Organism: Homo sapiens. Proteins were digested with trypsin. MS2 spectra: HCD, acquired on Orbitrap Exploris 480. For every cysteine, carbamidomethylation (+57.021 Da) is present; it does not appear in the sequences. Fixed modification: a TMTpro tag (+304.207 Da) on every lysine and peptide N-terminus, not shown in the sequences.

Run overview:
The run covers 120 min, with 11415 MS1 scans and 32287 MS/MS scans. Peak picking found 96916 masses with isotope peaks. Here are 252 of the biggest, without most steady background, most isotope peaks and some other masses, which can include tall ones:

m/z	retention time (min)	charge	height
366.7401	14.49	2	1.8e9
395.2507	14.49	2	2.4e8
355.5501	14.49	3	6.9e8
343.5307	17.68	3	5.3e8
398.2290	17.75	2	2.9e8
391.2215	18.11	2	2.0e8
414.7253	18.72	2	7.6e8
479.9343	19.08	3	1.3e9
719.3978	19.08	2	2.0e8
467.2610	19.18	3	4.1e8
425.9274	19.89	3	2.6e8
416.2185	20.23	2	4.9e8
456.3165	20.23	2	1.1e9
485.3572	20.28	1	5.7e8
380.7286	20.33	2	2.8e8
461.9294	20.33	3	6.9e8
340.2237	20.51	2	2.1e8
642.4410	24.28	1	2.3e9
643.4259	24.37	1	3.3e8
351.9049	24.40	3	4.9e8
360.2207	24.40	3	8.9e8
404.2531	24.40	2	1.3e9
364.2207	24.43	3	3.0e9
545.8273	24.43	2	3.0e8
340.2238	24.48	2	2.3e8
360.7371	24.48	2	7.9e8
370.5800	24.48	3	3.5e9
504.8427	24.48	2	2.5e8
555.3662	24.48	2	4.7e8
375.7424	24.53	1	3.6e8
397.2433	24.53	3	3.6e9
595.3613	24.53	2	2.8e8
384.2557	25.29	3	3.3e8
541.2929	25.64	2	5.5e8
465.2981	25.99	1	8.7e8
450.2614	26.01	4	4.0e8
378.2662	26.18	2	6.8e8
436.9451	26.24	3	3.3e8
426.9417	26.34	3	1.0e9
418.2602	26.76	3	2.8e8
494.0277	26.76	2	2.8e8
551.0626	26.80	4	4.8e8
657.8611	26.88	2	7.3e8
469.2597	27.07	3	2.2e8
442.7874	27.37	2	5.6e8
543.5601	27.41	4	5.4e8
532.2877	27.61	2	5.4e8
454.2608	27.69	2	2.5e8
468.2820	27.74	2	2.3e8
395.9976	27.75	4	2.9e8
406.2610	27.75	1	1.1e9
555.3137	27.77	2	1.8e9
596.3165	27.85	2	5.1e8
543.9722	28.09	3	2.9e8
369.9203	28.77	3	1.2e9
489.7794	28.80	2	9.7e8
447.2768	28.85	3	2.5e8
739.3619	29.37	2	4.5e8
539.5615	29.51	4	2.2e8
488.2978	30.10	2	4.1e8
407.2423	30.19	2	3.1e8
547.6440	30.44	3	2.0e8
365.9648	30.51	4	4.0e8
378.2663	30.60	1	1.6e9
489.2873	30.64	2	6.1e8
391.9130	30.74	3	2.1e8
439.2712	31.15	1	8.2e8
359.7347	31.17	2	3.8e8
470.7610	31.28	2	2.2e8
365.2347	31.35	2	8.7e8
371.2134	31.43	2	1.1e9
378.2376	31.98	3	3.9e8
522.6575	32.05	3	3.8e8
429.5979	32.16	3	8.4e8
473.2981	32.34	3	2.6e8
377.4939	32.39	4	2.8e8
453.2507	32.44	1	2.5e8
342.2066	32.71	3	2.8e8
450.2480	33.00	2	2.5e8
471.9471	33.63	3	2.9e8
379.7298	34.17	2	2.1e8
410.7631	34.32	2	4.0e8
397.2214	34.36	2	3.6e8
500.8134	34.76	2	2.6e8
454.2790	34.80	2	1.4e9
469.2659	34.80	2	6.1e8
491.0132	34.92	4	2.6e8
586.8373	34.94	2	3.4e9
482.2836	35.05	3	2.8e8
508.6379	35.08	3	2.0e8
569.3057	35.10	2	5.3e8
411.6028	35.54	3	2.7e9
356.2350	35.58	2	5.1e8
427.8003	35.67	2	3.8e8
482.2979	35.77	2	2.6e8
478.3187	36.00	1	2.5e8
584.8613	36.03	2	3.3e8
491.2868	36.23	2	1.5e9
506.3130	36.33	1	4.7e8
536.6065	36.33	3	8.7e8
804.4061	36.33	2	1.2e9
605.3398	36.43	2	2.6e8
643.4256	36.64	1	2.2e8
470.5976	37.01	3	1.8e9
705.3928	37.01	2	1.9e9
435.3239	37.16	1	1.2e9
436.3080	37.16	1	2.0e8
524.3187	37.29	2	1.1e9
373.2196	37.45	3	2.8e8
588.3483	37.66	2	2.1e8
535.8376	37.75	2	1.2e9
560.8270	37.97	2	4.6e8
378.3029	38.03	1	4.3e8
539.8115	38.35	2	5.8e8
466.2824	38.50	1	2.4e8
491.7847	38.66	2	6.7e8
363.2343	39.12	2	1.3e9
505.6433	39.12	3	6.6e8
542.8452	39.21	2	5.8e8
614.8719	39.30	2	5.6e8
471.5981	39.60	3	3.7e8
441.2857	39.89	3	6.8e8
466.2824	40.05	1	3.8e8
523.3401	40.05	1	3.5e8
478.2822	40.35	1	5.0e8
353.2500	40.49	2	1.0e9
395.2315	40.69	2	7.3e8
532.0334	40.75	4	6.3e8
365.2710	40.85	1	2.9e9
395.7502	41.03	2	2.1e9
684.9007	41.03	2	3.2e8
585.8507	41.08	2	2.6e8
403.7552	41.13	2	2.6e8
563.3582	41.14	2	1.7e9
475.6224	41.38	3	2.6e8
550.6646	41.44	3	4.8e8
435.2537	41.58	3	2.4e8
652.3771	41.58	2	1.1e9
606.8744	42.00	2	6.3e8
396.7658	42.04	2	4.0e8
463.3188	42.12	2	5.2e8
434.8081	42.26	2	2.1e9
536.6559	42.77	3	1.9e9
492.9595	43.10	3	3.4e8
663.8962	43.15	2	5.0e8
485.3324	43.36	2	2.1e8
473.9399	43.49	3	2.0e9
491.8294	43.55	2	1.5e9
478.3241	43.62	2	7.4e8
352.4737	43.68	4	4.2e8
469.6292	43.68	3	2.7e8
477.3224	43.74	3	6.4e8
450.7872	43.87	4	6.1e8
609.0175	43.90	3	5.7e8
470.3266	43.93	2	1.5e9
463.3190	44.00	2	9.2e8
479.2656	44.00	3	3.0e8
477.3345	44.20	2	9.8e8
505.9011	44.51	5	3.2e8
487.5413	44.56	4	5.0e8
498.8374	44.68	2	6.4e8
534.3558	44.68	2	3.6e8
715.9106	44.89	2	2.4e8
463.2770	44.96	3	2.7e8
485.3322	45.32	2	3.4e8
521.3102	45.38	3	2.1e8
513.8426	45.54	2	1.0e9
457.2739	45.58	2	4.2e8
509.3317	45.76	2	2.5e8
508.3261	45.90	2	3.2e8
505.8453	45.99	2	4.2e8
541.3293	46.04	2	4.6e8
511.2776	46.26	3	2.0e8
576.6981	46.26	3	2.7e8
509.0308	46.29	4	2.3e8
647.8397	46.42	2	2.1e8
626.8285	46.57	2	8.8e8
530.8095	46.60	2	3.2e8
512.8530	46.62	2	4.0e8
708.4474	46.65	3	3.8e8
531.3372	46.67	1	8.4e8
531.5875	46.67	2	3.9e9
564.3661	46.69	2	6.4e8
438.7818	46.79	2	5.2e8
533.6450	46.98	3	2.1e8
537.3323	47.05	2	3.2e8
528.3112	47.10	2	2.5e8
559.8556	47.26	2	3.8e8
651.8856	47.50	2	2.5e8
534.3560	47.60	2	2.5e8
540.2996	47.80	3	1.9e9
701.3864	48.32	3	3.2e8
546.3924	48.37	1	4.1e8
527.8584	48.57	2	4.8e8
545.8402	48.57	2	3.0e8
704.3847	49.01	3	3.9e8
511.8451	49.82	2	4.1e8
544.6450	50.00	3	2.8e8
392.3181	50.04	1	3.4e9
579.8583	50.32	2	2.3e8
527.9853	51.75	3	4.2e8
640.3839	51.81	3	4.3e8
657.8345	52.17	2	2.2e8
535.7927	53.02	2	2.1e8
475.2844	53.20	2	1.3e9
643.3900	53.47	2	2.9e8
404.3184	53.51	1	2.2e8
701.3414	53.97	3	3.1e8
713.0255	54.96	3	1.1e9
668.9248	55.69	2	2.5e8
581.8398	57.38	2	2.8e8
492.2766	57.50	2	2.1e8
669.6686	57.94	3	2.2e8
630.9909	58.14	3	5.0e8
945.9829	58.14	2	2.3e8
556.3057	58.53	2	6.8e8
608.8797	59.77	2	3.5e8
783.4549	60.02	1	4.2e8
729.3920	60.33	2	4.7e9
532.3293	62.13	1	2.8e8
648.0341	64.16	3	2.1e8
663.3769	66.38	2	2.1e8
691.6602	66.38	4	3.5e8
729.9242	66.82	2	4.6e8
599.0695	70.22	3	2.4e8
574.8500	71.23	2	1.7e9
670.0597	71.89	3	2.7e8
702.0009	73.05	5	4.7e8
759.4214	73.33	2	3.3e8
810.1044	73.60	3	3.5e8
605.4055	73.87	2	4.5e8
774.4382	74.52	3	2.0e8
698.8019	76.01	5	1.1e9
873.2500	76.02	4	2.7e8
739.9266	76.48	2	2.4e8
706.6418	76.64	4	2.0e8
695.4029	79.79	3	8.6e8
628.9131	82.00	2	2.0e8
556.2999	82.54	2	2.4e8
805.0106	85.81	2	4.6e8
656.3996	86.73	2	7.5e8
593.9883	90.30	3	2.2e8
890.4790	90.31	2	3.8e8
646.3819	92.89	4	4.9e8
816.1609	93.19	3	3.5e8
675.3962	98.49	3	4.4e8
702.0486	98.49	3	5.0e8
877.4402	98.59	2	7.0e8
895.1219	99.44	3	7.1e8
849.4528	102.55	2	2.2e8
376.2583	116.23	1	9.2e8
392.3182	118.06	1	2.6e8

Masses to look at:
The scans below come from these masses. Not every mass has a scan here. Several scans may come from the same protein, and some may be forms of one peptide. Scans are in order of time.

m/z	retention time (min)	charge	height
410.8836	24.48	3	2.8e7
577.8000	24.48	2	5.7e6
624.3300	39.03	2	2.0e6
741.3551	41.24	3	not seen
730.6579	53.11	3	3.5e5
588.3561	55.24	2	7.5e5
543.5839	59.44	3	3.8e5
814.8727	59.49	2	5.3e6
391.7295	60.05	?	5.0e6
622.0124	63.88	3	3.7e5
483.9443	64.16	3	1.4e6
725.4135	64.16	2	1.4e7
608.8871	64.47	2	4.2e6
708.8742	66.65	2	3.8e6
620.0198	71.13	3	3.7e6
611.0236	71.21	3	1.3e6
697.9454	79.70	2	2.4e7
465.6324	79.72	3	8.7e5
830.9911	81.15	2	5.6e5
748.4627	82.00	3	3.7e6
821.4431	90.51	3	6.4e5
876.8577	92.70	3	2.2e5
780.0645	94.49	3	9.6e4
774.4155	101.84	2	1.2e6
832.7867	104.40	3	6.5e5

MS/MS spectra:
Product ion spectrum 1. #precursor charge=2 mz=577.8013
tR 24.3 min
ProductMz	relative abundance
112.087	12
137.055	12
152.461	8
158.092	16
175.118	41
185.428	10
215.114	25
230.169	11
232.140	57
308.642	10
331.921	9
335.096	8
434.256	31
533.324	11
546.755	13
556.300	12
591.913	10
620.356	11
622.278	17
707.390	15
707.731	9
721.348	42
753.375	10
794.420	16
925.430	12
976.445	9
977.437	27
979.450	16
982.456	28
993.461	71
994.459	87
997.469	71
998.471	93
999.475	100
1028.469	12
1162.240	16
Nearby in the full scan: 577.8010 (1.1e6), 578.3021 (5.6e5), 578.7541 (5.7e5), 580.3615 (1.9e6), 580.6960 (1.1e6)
Best match: EVSSSEGR
Confidence: 99%
Assigned peaks:
- immonium R-NH3, 112.087
- y1-NH3, 158.092
- y1, 175.118
- y2-NH3, 215.114
- y2, 232.140
- b1, 434.256
- b2, 533.324
- b3, 620.356
- y6, 622.278
- b4, 707.390
- y7, 721.348
- b5, 794.420

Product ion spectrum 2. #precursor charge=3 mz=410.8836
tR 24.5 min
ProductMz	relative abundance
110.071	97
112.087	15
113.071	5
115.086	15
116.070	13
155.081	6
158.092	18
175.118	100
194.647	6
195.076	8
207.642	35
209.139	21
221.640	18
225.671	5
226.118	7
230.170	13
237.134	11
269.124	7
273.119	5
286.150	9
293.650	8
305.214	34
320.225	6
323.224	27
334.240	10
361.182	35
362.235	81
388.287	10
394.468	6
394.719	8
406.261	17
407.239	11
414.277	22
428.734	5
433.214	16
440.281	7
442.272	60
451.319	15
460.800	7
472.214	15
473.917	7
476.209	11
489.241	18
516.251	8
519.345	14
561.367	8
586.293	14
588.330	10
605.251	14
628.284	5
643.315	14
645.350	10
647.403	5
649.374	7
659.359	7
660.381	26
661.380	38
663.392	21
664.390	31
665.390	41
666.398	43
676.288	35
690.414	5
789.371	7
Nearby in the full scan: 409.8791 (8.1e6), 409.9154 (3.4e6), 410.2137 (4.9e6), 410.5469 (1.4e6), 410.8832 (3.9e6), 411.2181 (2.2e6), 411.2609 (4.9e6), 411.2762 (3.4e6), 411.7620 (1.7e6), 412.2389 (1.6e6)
Best match: GPEGPQGQ[Deamidated]R
Confidence: 90%
Assigned peaks:
- immonium R-NH3, 112.087
- y1-NH3, 158.092
- y1, 175.118
- y2-H2O, 286.150
- y5++, 293.650
- intact tag, 305.214
- a1, 334.240
- y3, 361.182
- b1, 362.235
- y4-NH3, 472.214
- y4, 489.241
- y5, 586.293
- b3, 588.330
- y6, 643.315
- b4, 645.350
Probably mixed in: HIAEDADR (3+), giving y4 476.209, y5 605.251, y6 676.288, y7 789.371

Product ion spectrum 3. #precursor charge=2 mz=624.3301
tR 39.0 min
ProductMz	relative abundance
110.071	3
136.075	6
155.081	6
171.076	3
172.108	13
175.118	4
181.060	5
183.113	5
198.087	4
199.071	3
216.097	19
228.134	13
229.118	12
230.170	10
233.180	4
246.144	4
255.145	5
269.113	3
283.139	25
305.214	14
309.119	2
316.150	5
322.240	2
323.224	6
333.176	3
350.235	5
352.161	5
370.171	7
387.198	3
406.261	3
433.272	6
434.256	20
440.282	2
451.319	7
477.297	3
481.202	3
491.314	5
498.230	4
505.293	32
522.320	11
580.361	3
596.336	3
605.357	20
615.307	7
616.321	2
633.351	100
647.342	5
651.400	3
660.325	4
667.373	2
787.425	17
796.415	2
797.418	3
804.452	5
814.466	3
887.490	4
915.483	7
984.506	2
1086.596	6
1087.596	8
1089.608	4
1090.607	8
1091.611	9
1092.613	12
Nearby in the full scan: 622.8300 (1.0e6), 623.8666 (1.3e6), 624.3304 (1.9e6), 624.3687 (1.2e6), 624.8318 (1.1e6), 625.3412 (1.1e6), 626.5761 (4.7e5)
Best match: EAQPGQSQV
Confidence: 99%
Assigned peaks:
- internal-PG, 155.081
- internal-QS-H2O, 198.087
- internal-QS, 216.097
- y2-H2O, 228.134
- y2-NH3, 229.118
- y2, 246.144
- internal-QPG, 283.139
- intact tag, 305.214
- y3-NH3, 316.150
- y3, 333.176
- internal-PGQS, 370.171
- a1, 406.261
- b1, 434.256
- a2, 477.297
- internal-PGQSQ, 498.230
- b2, 505.293
- a3, 605.357
- y6, 615.307
- b3-NH3, 616.321
- b3, 633.351
- b5, 787.425
- a6, 887.490
- b6, 915.483
- b7-H2O, 984.506

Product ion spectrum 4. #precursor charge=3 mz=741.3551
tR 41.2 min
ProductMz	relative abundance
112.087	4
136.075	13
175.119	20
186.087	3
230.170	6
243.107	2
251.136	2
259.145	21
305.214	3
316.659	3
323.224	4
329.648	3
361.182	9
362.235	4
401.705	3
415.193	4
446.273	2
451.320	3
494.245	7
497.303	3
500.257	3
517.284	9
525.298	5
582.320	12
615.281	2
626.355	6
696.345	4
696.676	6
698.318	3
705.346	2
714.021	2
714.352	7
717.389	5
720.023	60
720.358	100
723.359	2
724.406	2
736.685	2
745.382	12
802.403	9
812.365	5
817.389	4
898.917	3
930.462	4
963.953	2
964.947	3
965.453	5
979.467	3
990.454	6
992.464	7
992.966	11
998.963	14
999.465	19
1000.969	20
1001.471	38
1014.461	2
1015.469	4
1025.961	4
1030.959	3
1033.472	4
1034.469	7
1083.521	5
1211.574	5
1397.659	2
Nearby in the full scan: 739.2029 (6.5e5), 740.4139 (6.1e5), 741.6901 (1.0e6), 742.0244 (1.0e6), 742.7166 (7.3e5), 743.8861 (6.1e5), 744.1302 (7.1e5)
Best match: GYGYGQGAGTLNM[Oxidation]DRGER
Confidence: 99%
Assigned peaks:
- immonium R-NH3, 112.087
- immonium Y, 136.075
- y1, 175.119
- internal-GAG, 186.087
- internal-GQG, 243.107
- y4++, 259.145
- intact tag, 305.214
- y5++, 316.659
- y3, 361.182
- b1, 362.235
- a2, 497.303
- y4-NH3, 500.257
- y4, 517.284
- b2, 525.298
- b3, 582.320
- y5-NH3, 615.281
- a4, 717.389
- prec-CH4SO+++, 720.023
- prec-CH4SO+++ M+1, 720.358
- b4, 745.382
- b5, 802.403
- y15-NH3++, 812.365
- b6, 930.462
- b17-H2O++, 1015.469

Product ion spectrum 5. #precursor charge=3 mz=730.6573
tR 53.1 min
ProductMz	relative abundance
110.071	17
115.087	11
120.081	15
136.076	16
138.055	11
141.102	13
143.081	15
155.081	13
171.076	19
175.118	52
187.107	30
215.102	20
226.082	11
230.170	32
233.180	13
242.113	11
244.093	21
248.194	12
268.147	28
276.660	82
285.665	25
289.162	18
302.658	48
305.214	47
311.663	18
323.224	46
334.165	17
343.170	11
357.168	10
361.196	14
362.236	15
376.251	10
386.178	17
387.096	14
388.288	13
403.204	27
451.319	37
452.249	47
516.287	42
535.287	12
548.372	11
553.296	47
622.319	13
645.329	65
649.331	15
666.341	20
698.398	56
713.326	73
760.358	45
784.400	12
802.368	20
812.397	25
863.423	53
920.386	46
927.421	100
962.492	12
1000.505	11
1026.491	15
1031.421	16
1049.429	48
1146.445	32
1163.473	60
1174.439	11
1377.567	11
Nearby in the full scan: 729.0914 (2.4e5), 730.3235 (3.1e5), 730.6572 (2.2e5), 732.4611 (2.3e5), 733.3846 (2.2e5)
Best match: M[Oxidation]TCVDVNECDELNNR isolated at M+1
Confidence: 99%
Assigned peaks:
- y1, 175.118
- internal-VD-CO, 187.107
- internal-VD, 215.102
- internal-NE-H2O, 226.082
- internal-NE, 244.093
- y2, 289.162
- intact tag, 305.214
- y3-NH3, 386.178
- y3, 403.204
- b1, 452.249
- y4, 516.287
- b2-H2O, 535.287
- b2, 553.296
- y5, 645.329
- b3-CH4SO, 649.331
- b3, 713.326
- y6, 760.358
- a4, 784.400
- b4, 812.397
- b5-CH4SO, 863.423
- y7, 920.386
- b5, 927.421
- b6-CH4SO, 962.492
- b6, 1026.491
- y8-H2O, 1031.421
- y8, 1049.429
- y9-NH3, 1146.445
- y9, 1163.473
- y11, 1377.567

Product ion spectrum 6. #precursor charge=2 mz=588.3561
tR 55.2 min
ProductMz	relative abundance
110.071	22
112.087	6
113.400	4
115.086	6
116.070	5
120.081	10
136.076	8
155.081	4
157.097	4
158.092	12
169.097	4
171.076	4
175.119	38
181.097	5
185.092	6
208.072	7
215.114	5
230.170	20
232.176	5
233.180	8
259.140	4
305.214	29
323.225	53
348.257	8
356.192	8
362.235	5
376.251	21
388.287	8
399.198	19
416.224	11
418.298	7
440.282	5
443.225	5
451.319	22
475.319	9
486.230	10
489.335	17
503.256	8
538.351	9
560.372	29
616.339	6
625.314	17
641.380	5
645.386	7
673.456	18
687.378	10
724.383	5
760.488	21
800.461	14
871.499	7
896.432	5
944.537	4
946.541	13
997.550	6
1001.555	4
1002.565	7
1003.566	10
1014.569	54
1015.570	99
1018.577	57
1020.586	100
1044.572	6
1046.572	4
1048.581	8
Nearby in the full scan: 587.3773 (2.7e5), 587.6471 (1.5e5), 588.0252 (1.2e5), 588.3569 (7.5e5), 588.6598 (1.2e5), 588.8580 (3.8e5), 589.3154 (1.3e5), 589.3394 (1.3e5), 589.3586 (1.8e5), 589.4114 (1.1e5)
Best match: ALAISPSGR
Confidence: 99%
Assigned peaks:
- immonium R-NH3, 112.087
- y1-NH3, 158.092
- y1, 175.119
- y2-NH3, 215.114
- intact tag, 305.214
- a1, 348.257
- b1, 376.251
- y4-NH3, 399.198
- y4, 416.224
- y5-NH3, 486.230
- b2, 489.335
- y5, 503.256
- b3, 560.372
- y6, 616.339
- b4, 673.456
- y7, 687.378
- b5, 760.488
- y8, 800.461

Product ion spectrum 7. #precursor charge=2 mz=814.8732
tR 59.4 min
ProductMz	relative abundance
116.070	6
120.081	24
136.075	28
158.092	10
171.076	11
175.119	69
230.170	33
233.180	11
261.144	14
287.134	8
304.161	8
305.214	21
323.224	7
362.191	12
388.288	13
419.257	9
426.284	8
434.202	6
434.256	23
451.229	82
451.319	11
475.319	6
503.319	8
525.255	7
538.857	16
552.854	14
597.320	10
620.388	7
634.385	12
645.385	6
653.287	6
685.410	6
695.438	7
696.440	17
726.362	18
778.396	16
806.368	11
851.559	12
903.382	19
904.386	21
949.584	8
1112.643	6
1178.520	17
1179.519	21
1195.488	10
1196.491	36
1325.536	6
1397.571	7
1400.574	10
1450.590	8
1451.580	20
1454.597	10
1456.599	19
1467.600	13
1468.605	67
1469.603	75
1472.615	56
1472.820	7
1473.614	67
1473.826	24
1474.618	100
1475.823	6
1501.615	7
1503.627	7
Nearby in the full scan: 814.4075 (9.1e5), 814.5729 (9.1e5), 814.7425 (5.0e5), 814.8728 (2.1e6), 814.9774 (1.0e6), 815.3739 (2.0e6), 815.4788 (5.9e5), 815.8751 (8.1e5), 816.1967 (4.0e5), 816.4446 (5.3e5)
Best match: EYESYSDFER
Confidence: 99%
Assigned peaks:
- immonium F, 120.081
- immonium Y, 136.075
- y1-NH3, 158.092
- y1, 175.119
- y2-NH3, 287.134
- y2, 304.161
- intact tag, 305.214
- y3-NH3, 434.202
- b1, 434.256
- y3, 451.229
- b2, 597.320
- y5, 653.287
- b3, 726.362
- y7, 903.382
- y7 M+1, 904.386
- b7, 1178.520
- b7 M+1, 1179.519
- y9, 1195.488

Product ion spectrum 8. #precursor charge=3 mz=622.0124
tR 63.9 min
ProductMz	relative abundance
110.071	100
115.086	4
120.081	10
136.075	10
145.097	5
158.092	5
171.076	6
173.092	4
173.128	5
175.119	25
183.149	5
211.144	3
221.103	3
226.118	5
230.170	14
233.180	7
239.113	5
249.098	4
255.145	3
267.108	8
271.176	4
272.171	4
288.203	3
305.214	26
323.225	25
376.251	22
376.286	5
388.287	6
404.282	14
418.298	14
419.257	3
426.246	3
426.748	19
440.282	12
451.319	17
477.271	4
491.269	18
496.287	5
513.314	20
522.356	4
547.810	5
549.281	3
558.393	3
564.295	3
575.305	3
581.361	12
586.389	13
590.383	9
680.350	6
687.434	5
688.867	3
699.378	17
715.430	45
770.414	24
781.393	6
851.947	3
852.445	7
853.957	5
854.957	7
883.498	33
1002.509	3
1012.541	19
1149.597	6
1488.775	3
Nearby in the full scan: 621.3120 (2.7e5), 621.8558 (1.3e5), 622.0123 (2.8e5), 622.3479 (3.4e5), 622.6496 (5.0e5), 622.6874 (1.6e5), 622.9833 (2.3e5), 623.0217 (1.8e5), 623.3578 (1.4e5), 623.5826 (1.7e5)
Best match: APLEHELAGEPQLR
Confidence: 99%
Assigned peaks:
- immonium H, 110.071
- y1-NH3, 158.092
- y1, 175.119
- internal-PL-CO, 183.149
- internal-PL, 211.144
- internal-PQ, 226.118
- internal-EH-CO, 239.113
- internal-EH-H2O, 249.098
- internal-EH, 267.108
- y2-NH3, 271.176
- y2, 288.203
- intact tag, 305.214
- b1, 376.251
- b5++, 426.748
- b6++, 491.269
- y4-NH3, 496.287
- y4, 513.314
- b7++, 547.810
- a3, 558.393
- y10++, 575.305
- b3, 586.389
- a4, 687.434
- y6, 699.378
- b4, 715.430
- y7, 770.414
- y8, 883.498
- y9, 1012.541
- y10, 1149.597
- y13, 1488.775

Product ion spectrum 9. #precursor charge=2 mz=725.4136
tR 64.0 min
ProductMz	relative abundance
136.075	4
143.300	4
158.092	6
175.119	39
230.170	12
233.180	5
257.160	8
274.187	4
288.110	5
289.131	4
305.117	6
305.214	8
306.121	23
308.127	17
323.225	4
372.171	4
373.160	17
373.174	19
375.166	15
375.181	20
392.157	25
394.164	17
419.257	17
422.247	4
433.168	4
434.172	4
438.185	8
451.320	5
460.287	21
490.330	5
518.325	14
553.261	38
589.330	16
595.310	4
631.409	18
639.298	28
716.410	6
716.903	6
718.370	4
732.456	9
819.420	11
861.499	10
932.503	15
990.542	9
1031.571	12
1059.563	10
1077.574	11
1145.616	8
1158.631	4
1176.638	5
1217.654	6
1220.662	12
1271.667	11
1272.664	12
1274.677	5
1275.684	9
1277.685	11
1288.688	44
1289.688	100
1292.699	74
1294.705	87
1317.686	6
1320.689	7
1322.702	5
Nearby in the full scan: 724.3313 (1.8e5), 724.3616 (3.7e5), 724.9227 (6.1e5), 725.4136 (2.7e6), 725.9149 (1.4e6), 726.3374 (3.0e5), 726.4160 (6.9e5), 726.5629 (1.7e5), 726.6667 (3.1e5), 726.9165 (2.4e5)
Best match: NVLTEESVVR
Confidence: 99%
Assigned peaks:
- y1-NH3, 158.092
- y1, 175.119
- y2-NH3, 257.160
- y2, 274.187
- intact tag, 305.214
- b1, 419.257
- y4, 460.287
- a2, 490.330
- b2, 518.325
- y5, 589.330
- b3, 631.409
- prec-H2O++, 716.410
- prec-NH3++, 716.903
- y6, 718.370
- b4, 732.456
- y7, 819.420
- b5, 861.499
- y8, 932.503
- b6, 990.542
- y9, 1031.571
- b7-H2O, 1059.563
- b7, 1077.574
- b8-H2O, 1158.631
- b8, 1176.638

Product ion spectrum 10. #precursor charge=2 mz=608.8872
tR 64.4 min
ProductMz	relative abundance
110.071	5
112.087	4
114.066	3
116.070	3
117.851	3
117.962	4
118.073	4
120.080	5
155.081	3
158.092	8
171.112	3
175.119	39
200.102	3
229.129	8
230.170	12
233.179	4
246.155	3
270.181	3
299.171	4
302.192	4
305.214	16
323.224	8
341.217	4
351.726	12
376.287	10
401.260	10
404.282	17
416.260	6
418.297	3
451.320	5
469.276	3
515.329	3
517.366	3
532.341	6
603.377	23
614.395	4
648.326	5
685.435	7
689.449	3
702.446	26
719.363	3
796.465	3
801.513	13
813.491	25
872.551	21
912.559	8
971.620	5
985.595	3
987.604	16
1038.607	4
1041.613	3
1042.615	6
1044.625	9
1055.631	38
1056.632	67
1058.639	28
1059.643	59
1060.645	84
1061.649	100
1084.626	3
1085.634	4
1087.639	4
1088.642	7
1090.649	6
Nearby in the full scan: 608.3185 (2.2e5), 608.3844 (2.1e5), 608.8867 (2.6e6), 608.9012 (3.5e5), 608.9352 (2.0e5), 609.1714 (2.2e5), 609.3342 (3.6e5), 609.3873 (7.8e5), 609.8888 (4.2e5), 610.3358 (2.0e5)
Best match: VQAVVAVAR
Confidence: 99%
Assigned peaks:
- immonium R-NH3, 112.087
- y1-NH3, 158.092
- y1, 175.119
- y2-NH3, 229.129
- y2, 246.155
- internal-AVV, 270.181
- internal-QAV, 299.171
- intact tag, 305.214
- internal-AVVA, 341.217
- a1, 376.287
- b1, 404.282
- y4, 416.260
- y5, 515.329
- b2, 532.341
- b3, 603.377
- y6, 614.395
- y7, 685.435
- b4, 702.446
- y8-NH3, 796.465
- b5, 801.513
- y8, 813.491
- b6, 872.551
- b7, 971.620

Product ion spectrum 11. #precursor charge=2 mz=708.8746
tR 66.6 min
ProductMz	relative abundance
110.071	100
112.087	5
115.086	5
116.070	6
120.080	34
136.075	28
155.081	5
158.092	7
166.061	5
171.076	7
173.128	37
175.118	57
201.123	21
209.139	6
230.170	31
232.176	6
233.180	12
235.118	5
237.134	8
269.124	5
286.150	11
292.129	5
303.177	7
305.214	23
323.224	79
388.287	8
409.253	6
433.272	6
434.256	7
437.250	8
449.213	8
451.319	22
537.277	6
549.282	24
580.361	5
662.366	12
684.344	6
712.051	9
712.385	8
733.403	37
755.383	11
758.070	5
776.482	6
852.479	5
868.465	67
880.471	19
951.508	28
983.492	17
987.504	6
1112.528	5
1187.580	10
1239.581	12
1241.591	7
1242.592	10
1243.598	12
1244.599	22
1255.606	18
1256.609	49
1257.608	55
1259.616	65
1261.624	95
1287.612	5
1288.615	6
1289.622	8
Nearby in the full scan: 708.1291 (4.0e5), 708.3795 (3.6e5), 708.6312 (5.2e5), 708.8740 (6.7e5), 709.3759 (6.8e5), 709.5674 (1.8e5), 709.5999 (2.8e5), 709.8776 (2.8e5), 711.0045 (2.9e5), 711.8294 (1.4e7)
Best match: Q[Deamidated]DIAFAYQR
Confidence: 99%
Assigned peaks:
- immonium R-NH3, 112.087
- immonium F, 120.080
- immonium Y, 136.075
- y1-NH3, 158.092
- y1, 175.118
- y2-NH3, 286.150
- y2, 303.177
- intact tag, 305.214
- b1, 434.256
- y3-NH3, 449.213
- y4, 537.277
- b2, 549.282
- b3, 662.366
- y5, 684.344
- b4, 733.403
- y6, 755.383
- a5, 852.479
- y7, 868.465
- b5, 880.471
- b6, 951.508
- y8, 983.492

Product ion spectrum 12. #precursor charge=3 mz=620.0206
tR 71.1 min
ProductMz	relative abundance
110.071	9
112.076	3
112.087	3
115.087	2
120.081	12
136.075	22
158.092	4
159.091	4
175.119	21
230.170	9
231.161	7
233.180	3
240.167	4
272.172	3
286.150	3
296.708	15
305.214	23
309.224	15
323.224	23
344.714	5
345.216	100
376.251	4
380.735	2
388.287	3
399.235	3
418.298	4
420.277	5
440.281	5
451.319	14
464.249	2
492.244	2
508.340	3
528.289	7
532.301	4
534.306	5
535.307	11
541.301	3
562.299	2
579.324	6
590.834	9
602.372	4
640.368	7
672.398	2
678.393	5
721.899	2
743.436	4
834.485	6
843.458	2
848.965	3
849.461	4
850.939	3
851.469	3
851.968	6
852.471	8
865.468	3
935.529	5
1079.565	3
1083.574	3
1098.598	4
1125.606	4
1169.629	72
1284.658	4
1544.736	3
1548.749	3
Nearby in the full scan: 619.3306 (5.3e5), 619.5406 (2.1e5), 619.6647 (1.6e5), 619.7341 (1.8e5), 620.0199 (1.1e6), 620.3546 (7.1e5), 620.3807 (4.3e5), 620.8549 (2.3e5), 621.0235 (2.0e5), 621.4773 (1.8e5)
Best match: RLN[Deamidated]AYTGVVYLQR
Confidence: 99%
Assigned peaks:
- immonium R-NH3, 112.087
- immonium Y, 136.075
- y1-NH3, 158.092
- y1, 175.119
- b1++, 231.161
- y2-NH3, 286.150
- intact tag, 305.214
- b3++, 345.216
- b4++, 380.735
- y3-NH3, 399.235
- b7-H2O++, 532.301
- b7++, 541.301
- y4-NH3, 562.299
- y4, 579.324
- b8++, 590.834
- b9++, 640.368
- b3-NH3, 672.398
- y5, 678.393
- b10++, 721.899
- b4-NH3, 743.436
- y7, 834.485
- y8, 935.529
- y9, 1098.598
- y10, 1169.629
- y11, 1284.658

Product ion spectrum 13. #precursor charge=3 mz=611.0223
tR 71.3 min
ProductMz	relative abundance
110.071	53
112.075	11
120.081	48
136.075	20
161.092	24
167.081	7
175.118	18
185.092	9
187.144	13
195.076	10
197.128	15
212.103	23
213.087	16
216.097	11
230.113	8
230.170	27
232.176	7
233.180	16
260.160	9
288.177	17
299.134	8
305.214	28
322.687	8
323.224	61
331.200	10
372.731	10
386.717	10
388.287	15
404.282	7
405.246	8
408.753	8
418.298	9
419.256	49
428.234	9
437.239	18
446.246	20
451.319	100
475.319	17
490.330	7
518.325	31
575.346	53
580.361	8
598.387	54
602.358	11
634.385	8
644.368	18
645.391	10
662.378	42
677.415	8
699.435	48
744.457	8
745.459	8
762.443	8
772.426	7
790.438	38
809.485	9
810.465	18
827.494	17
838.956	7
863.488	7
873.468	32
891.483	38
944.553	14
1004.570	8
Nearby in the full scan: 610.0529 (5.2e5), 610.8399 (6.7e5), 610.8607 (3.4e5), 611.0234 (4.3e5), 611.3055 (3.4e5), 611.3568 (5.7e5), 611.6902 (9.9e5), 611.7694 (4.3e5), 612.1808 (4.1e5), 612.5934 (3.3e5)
Best match: NVGSQTLQTFK
Confidence: 99%
Assigned peaks:
- immonium F, 120.081
- internal-QT-H2O, 212.103
- internal-SQ, 216.097
- internal-QT, 230.113
- intact tag, 305.214
- y4-H2O++, 405.246
- b1, 419.256
- y1, 451.319
- a2, 490.330
- b2, 518.325
- b3, 575.346
- y2, 598.387
- a4, 634.385
- b4-H2O, 644.368
- b4, 662.378
- y3, 699.435
- a5, 762.443
- b5-H2O, 772.426
- b5, 790.438
- y4-H2O, 809.485
- y4-NH3, 810.465
- y4, 827.494
- a6, 863.488
- b6-H2O, 873.468
- b6, 891.483
- b7, 1004.570

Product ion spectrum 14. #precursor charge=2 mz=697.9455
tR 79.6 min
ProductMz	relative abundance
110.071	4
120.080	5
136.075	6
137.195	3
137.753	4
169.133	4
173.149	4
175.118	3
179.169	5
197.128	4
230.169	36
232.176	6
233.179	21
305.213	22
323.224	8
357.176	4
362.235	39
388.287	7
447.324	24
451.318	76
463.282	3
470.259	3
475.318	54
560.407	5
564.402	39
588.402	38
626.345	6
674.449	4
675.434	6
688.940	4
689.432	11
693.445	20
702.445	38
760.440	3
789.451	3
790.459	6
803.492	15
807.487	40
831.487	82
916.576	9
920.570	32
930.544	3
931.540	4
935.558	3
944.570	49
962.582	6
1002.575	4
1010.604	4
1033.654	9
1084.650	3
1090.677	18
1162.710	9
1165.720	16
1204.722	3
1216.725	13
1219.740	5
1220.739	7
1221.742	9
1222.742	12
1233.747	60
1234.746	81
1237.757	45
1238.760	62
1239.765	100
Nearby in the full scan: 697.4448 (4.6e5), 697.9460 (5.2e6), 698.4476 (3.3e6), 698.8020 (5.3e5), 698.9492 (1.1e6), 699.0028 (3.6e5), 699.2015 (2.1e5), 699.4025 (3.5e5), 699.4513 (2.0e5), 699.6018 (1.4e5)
Best match: GILNEIK
Confidence: 98%
Assigned peaks:
- intact tag, 305.213
- internal-LNE, 357.176
- b1, 362.235
- a2, 447.324
- y1, 451.318
- internal-ILNE, 470.259
- b2, 475.318
- a3, 560.407
- y2, 564.402
- b3, 588.402
- a4, 674.449
- y3-H2O, 675.434
- prec-H2O++, 688.940
- prec-NH3++, 689.432
- y3, 693.445
- b4, 702.445
- y4-NH3, 790.459
- a5, 803.492
- y4, 807.487
- b5, 831.487
- a6, 916.576
- y5, 920.570
- b6, 944.570
- y6, 1033.654

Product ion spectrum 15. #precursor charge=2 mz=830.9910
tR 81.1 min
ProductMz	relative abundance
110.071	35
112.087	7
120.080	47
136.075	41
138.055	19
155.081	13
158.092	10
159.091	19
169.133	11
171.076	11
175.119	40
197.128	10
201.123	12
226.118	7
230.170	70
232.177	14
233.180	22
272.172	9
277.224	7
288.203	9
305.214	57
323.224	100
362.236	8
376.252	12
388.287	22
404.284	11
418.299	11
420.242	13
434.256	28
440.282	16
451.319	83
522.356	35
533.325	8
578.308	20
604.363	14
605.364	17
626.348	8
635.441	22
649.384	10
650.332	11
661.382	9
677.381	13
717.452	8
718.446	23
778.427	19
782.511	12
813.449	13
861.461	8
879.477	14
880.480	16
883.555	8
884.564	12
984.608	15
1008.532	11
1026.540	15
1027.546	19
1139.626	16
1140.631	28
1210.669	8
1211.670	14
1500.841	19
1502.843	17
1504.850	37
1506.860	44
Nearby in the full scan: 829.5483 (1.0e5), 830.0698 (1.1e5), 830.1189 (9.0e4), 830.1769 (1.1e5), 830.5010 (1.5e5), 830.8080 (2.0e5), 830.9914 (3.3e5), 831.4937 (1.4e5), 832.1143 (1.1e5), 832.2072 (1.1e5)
Best match: Q[Deamidated]GSVTTFLAK
Confidence: 99%
Assigned peaks:
- immonium F, 120.080
- intact tag, 305.214
- b1, 434.256
- y1, 451.319
- y2, 522.356
- b3, 578.308
- y9-H2O++, 605.364
- y3, 635.441
- a4, 649.384
- b4, 677.381
- b5, 778.427
- y4, 782.511
- b6-H2O, 861.461
- b6, 879.477
- b6 M+1, 880.480
- y5, 883.555
- y6, 984.608
- b7-H2O, 1008.532
- b7, 1026.540
- b7 M+1, 1027.546
- b8, 1139.626
- b9, 1210.669

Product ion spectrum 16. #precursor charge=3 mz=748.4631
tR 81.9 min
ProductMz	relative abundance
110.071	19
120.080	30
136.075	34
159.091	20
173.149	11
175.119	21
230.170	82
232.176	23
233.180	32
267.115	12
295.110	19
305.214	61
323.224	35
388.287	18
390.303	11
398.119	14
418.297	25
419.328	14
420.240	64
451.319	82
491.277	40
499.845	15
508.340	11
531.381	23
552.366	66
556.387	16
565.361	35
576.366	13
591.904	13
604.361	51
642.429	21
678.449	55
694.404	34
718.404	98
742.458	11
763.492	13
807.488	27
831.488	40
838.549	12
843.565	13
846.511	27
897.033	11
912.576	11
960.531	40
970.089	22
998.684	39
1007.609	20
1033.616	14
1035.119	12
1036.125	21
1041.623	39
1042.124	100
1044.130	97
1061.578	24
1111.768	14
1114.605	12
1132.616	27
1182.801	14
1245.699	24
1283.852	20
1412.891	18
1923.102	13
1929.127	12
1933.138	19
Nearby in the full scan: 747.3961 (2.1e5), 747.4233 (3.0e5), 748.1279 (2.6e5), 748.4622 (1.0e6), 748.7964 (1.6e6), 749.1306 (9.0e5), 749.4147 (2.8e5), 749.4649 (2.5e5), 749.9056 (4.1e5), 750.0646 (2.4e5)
Best match: unidentified

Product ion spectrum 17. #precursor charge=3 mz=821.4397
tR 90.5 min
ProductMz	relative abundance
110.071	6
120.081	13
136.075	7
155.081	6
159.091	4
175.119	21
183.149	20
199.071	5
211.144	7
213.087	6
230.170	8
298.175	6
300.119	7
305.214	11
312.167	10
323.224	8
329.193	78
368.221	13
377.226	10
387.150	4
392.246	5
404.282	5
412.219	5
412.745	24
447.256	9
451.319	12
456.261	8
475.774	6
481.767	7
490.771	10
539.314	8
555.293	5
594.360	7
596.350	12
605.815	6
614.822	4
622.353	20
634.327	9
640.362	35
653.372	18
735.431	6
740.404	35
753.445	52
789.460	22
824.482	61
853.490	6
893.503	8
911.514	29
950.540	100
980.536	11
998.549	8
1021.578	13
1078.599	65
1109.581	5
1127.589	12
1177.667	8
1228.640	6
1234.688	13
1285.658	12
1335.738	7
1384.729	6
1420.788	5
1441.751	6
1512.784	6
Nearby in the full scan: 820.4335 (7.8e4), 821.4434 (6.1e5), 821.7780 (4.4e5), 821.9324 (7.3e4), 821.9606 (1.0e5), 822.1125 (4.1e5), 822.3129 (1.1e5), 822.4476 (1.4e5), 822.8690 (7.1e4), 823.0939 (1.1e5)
Best match: SFTLASSETGVGAPISGPGIPGR
Confidence: 99%
Assigned peaks:
- immonium F, 120.081
- internal-GP, 155.081
- y1, 175.119
- internal-PI-CO, 183.149
- internal-PI, 211.144
- internal-PIS, 298.175
- intact tag, 305.214
- y3-NH3, 312.167
- y3, 329.193
- b1, 392.246
- y10++, 475.774
- b2, 539.314
- y6, 596.350
- b3-H2O, 622.353
- b3, 640.362
- y7, 653.372
- b4-H2O, 735.431
- y8, 740.404
- b4, 753.445
- b5, 824.482
- y9, 853.490
- b6-H2O, 893.503
- b6, 911.514
- y10, 950.540
- b7-H2O, 980.536
- b7, 998.549
- y11, 1021.578
- y12, 1078.599
- b8-H2O, 1109.581
- b8, 1127.589
- y13, 1177.667
- b9, 1228.640
- y14, 1234.688
- b10, 1285.658
- y15, 1335.738
- b11, 1384.729
- b12, 1441.751
- b13, 1512.784

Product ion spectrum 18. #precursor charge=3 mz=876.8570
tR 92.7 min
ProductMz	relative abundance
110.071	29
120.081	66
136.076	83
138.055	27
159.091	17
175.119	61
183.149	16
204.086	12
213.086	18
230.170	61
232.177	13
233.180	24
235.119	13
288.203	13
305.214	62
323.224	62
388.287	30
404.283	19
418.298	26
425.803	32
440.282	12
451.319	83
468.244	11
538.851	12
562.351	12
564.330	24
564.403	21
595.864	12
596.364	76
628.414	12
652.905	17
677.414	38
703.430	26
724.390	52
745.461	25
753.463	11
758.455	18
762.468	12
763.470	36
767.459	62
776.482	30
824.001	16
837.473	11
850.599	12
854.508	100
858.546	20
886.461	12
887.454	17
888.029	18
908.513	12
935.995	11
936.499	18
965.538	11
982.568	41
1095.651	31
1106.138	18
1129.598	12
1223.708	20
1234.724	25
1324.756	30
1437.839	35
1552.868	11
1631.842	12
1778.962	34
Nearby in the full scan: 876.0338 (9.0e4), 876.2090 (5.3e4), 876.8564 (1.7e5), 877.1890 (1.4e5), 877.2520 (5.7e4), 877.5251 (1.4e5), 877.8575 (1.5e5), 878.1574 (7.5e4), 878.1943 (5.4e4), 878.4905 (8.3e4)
Best match: LKPEDITQIQPQ[Deamidated]QLVLR
Confidence: 90%
Competing matches: LKPEDITQIQPQQ[Deamidated]LVLR (5%)
Too few site-determining ions to place the modification firmly.
Assigned peaks under the best match:
- y1, 175.119
- y2, 288.203
- intact tag, 305.214
- b1, 418.298
- b2++, 425.803
- internal-IQPQ[Deamidated], 468.244
- b4++, 538.851
- b5++, 596.364
- y5, 628.414
- b6++, 652.905
- b7++, 703.430
- b8-H2O++, 758.455
- b8++, 767.459
- b9++, 824.001
- b2, 850.599
- y7, 854.508
- b10++, 888.029
- y8-NH3, 965.538
- y8, 982.568
- y9, 1095.651
- y16++, 1106.138
- y10, 1223.708
- y11, 1324.756
- y12, 1437.839
- y13, 1552.868
- y15, 1778.962

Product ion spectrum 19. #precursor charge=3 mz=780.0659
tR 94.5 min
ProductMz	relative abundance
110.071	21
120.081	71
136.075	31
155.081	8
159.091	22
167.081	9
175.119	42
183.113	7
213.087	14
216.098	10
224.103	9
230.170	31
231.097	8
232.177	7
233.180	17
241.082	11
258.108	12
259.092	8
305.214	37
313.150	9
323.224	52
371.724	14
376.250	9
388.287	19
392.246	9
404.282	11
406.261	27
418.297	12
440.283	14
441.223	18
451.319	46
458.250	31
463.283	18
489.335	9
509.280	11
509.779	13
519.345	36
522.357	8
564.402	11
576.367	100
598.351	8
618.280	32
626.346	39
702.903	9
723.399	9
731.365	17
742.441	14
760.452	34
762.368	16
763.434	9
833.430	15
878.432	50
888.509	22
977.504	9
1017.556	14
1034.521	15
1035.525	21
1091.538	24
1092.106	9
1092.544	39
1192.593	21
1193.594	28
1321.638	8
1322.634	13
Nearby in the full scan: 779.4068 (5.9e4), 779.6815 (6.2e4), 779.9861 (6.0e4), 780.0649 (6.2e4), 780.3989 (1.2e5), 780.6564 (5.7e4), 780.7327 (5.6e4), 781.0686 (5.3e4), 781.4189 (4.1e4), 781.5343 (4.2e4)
Best match: TLGPSQEETGGVFLCPWR
Confidence: 99%
Assigned peaks:
- immonium F, 120.081
- internal-GP, 155.081
- immonium W, 159.091
- y1, 175.119
- internal-ET-H2O, 213.087
- internal-SQ, 216.098
- internal-ET, 231.097
- internal-EE-H2O, 241.082
- internal-QE, 258.108
- internal-EE, 259.092
- intact tag, 305.214
- internal-PSQ, 313.150
- b1, 406.261
- y3-NH3, 441.223
- y3, 458.250
- b2, 519.345
- b3, 576.367
- y4, 618.280
- y5, 731.365
- b5-H2O, 742.441
- b5, 760.452
- y6, 878.432
- b6, 888.509
- y7, 977.504
- b7, 1017.556
- y8, 1034.521
- y9, 1091.538
- y10, 1192.593
- y10 M+1, 1193.594
- y11, 1321.638

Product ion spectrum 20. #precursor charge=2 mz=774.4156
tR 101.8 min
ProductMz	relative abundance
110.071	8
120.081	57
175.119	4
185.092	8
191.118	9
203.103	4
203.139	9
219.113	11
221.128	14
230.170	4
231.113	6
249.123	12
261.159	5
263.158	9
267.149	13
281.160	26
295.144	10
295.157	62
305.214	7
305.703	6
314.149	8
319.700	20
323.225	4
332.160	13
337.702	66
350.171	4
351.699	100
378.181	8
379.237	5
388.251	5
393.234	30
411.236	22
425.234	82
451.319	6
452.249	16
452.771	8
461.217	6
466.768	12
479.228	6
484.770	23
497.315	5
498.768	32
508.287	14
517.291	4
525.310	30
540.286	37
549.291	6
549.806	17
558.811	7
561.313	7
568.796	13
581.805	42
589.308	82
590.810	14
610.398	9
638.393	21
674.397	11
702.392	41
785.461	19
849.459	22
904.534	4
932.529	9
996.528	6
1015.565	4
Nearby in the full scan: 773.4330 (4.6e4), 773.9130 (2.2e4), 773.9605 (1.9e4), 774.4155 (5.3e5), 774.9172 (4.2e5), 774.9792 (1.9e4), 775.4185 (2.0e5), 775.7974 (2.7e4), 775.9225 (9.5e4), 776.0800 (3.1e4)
Best match: M[Oxidation]HIFFTTFAL
Confidence: 99%
Assigned peaks:
- immonium H, 110.071
- immonium F, 120.081
- y2, 203.139
- intact tag, 305.214
- internal-FTT-H2O, 332.160
- internal-FTT, 350.171
- b1, 452.249
- b5++, 498.768
- b2-CH4SO, 525.310
- b6-H2O++, 540.286
- b6++, 549.291
- a2, 561.313
- b2, 589.308
- b7-H2O++, 590.810
- b3-CH4SO, 638.393
- a3, 674.397
- b3, 702.392
- b4-CH4SO, 785.461
- b4, 849.459
- b5-CH4SO, 932.529
- b5, 996.528

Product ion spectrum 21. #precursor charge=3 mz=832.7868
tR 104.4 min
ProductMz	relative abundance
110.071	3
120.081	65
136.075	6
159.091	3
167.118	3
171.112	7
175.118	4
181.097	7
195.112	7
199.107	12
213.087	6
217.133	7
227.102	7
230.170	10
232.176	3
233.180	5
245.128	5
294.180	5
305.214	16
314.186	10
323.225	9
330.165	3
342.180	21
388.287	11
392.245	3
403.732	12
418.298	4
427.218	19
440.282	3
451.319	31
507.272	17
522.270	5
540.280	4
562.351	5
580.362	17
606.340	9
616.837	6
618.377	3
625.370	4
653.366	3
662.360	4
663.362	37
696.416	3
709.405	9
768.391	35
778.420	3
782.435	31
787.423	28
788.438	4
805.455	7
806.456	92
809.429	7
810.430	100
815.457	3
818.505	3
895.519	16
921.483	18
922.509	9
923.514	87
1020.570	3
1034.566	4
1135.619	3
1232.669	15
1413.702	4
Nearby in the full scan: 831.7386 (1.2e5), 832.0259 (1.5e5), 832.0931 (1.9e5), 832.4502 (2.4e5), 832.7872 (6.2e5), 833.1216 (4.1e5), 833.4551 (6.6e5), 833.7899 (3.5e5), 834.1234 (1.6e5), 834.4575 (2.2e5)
Best match: SDVGFLPPFPTLDPEEK
Confidence: 99%
Assigned peaks:
- immonium F, 120.081
- internal-PP-CO, 167.118
- internal-PT-CO, 171.112
- internal-PT-H2O, 181.097
- internal-PP, 195.112
- internal-PT, 199.107
- internal-DP, 213.087
- internal-PF-CO, 217.133
- internal-PE, 227.102
- internal-PF, 245.128
- intact tag, 305.214
- internal-TLD, 330.165
- internal-PPF, 342.180
- b1, 392.245
- y4++, 403.732
- internal-PTLD, 427.218
- y1, 451.319
- b2, 507.272
- internal-PPFPT, 540.280
- y2-H2O, 562.351
- y2, 580.362
- b3, 606.340
- y8++, 616.837
- internal-PPFPTL, 653.366
- b4, 663.362
- y3, 709.405
- y11-H2O++, 778.420
- a5, 782.435
- y11++, 787.423
- y4-H2O, 788.438
- y4, 806.456
- b5, 810.430
- a6, 895.519
- y5, 921.483
- b6, 923.514
- b7, 1020.570
- y6, 1034.566
- y7, 1135.619
- y8, 1232.669

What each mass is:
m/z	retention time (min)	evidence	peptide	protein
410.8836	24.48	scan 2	GPEGPQGQ[Deamidated]R	COL5A2
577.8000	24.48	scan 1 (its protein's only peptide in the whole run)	EVSSSEGR	RAP2A (rests on one peptide)
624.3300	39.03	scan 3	EAQPGQSQV	LTBP1
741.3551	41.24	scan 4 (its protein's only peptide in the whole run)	GYGYGQGAGTLNM[Oxidation]DRGER	CSRP2 (rests on one peptide)
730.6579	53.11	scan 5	M[Oxidation]TCVDVNECDELNNR isolated at M+1	LTBP1
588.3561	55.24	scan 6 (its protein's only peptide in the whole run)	ALAISPSGR	WDR81 (rests on one peptide)
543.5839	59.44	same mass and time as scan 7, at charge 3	EYESYSDFER	C8B
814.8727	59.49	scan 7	EYESYSDFER	C8B
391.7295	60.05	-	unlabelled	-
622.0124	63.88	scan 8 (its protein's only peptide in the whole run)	APLEHELAGEPQLR	CLIC3 (rests on one peptide)
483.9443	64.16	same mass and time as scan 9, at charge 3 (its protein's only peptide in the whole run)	NVLTEESVVR	C5AR1 (rests on one peptide)
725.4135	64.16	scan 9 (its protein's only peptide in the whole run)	NVLTEESVVR	C5AR1 (rests on one peptide)
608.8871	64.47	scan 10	VQAVVAVAR	SPTBN1
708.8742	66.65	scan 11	Q[Deamidated]DIAFAYQR	ANXA2
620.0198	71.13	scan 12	RLN[Deamidated]AYTGVVYLQR	FBLN2
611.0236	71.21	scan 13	NVGSQTLQTFK	ITGA2B
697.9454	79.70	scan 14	GILNEIK	C8B (or a close relative)
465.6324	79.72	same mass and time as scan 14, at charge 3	GILNEIK	C8B (or a close relative)
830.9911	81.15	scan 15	Q[Deamidated]GSVTTFLAK	FBLN2
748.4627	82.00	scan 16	unlabelled	-
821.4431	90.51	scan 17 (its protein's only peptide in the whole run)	SFTLASSETGVGAPISGPGIPGR	CHI3L1 (rests on one peptide)
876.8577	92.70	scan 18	LKPEDITQIQPQ[Deamidated]QLVLR (site uncertain)	ITGB1
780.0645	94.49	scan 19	TLGPSQEETGGVFLCPWR	ITGA2B
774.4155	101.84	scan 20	M[Oxidation]HIFFTTFAL	FBLN2
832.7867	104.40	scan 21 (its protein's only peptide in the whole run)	SDVGFLPPFPTLDPEEK	AFM (rests on one peptide)

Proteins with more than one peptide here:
- Scans 3 and 5: 2 peptides of Latent-transforming growth factor beta-binding protein 1 (LTBP1, Q14766). These scans cover residues 513-521 and 1658-1672 of its 1721 residues.
- Scans 7 and 14: 2 peptides of Complement component C8 beta chain (C8B, P07358). These scans cover residues 233-242 and 405-411 of its 591 residues. 1 of the peptides could also come from a close relative.
- Scans 12, 15 and 20: 3 peptides of Fibulin-2 (FBLN2, P98095). These scans cover residues 1134-1146 and 1165-1184 of its 1184 residues.
- Scans 13 and 19: 2 peptides of Integrin alpha-IIb (ITGA2B, P08514). These scans cover residues 73-90 and 109-119 of its 1039 residues.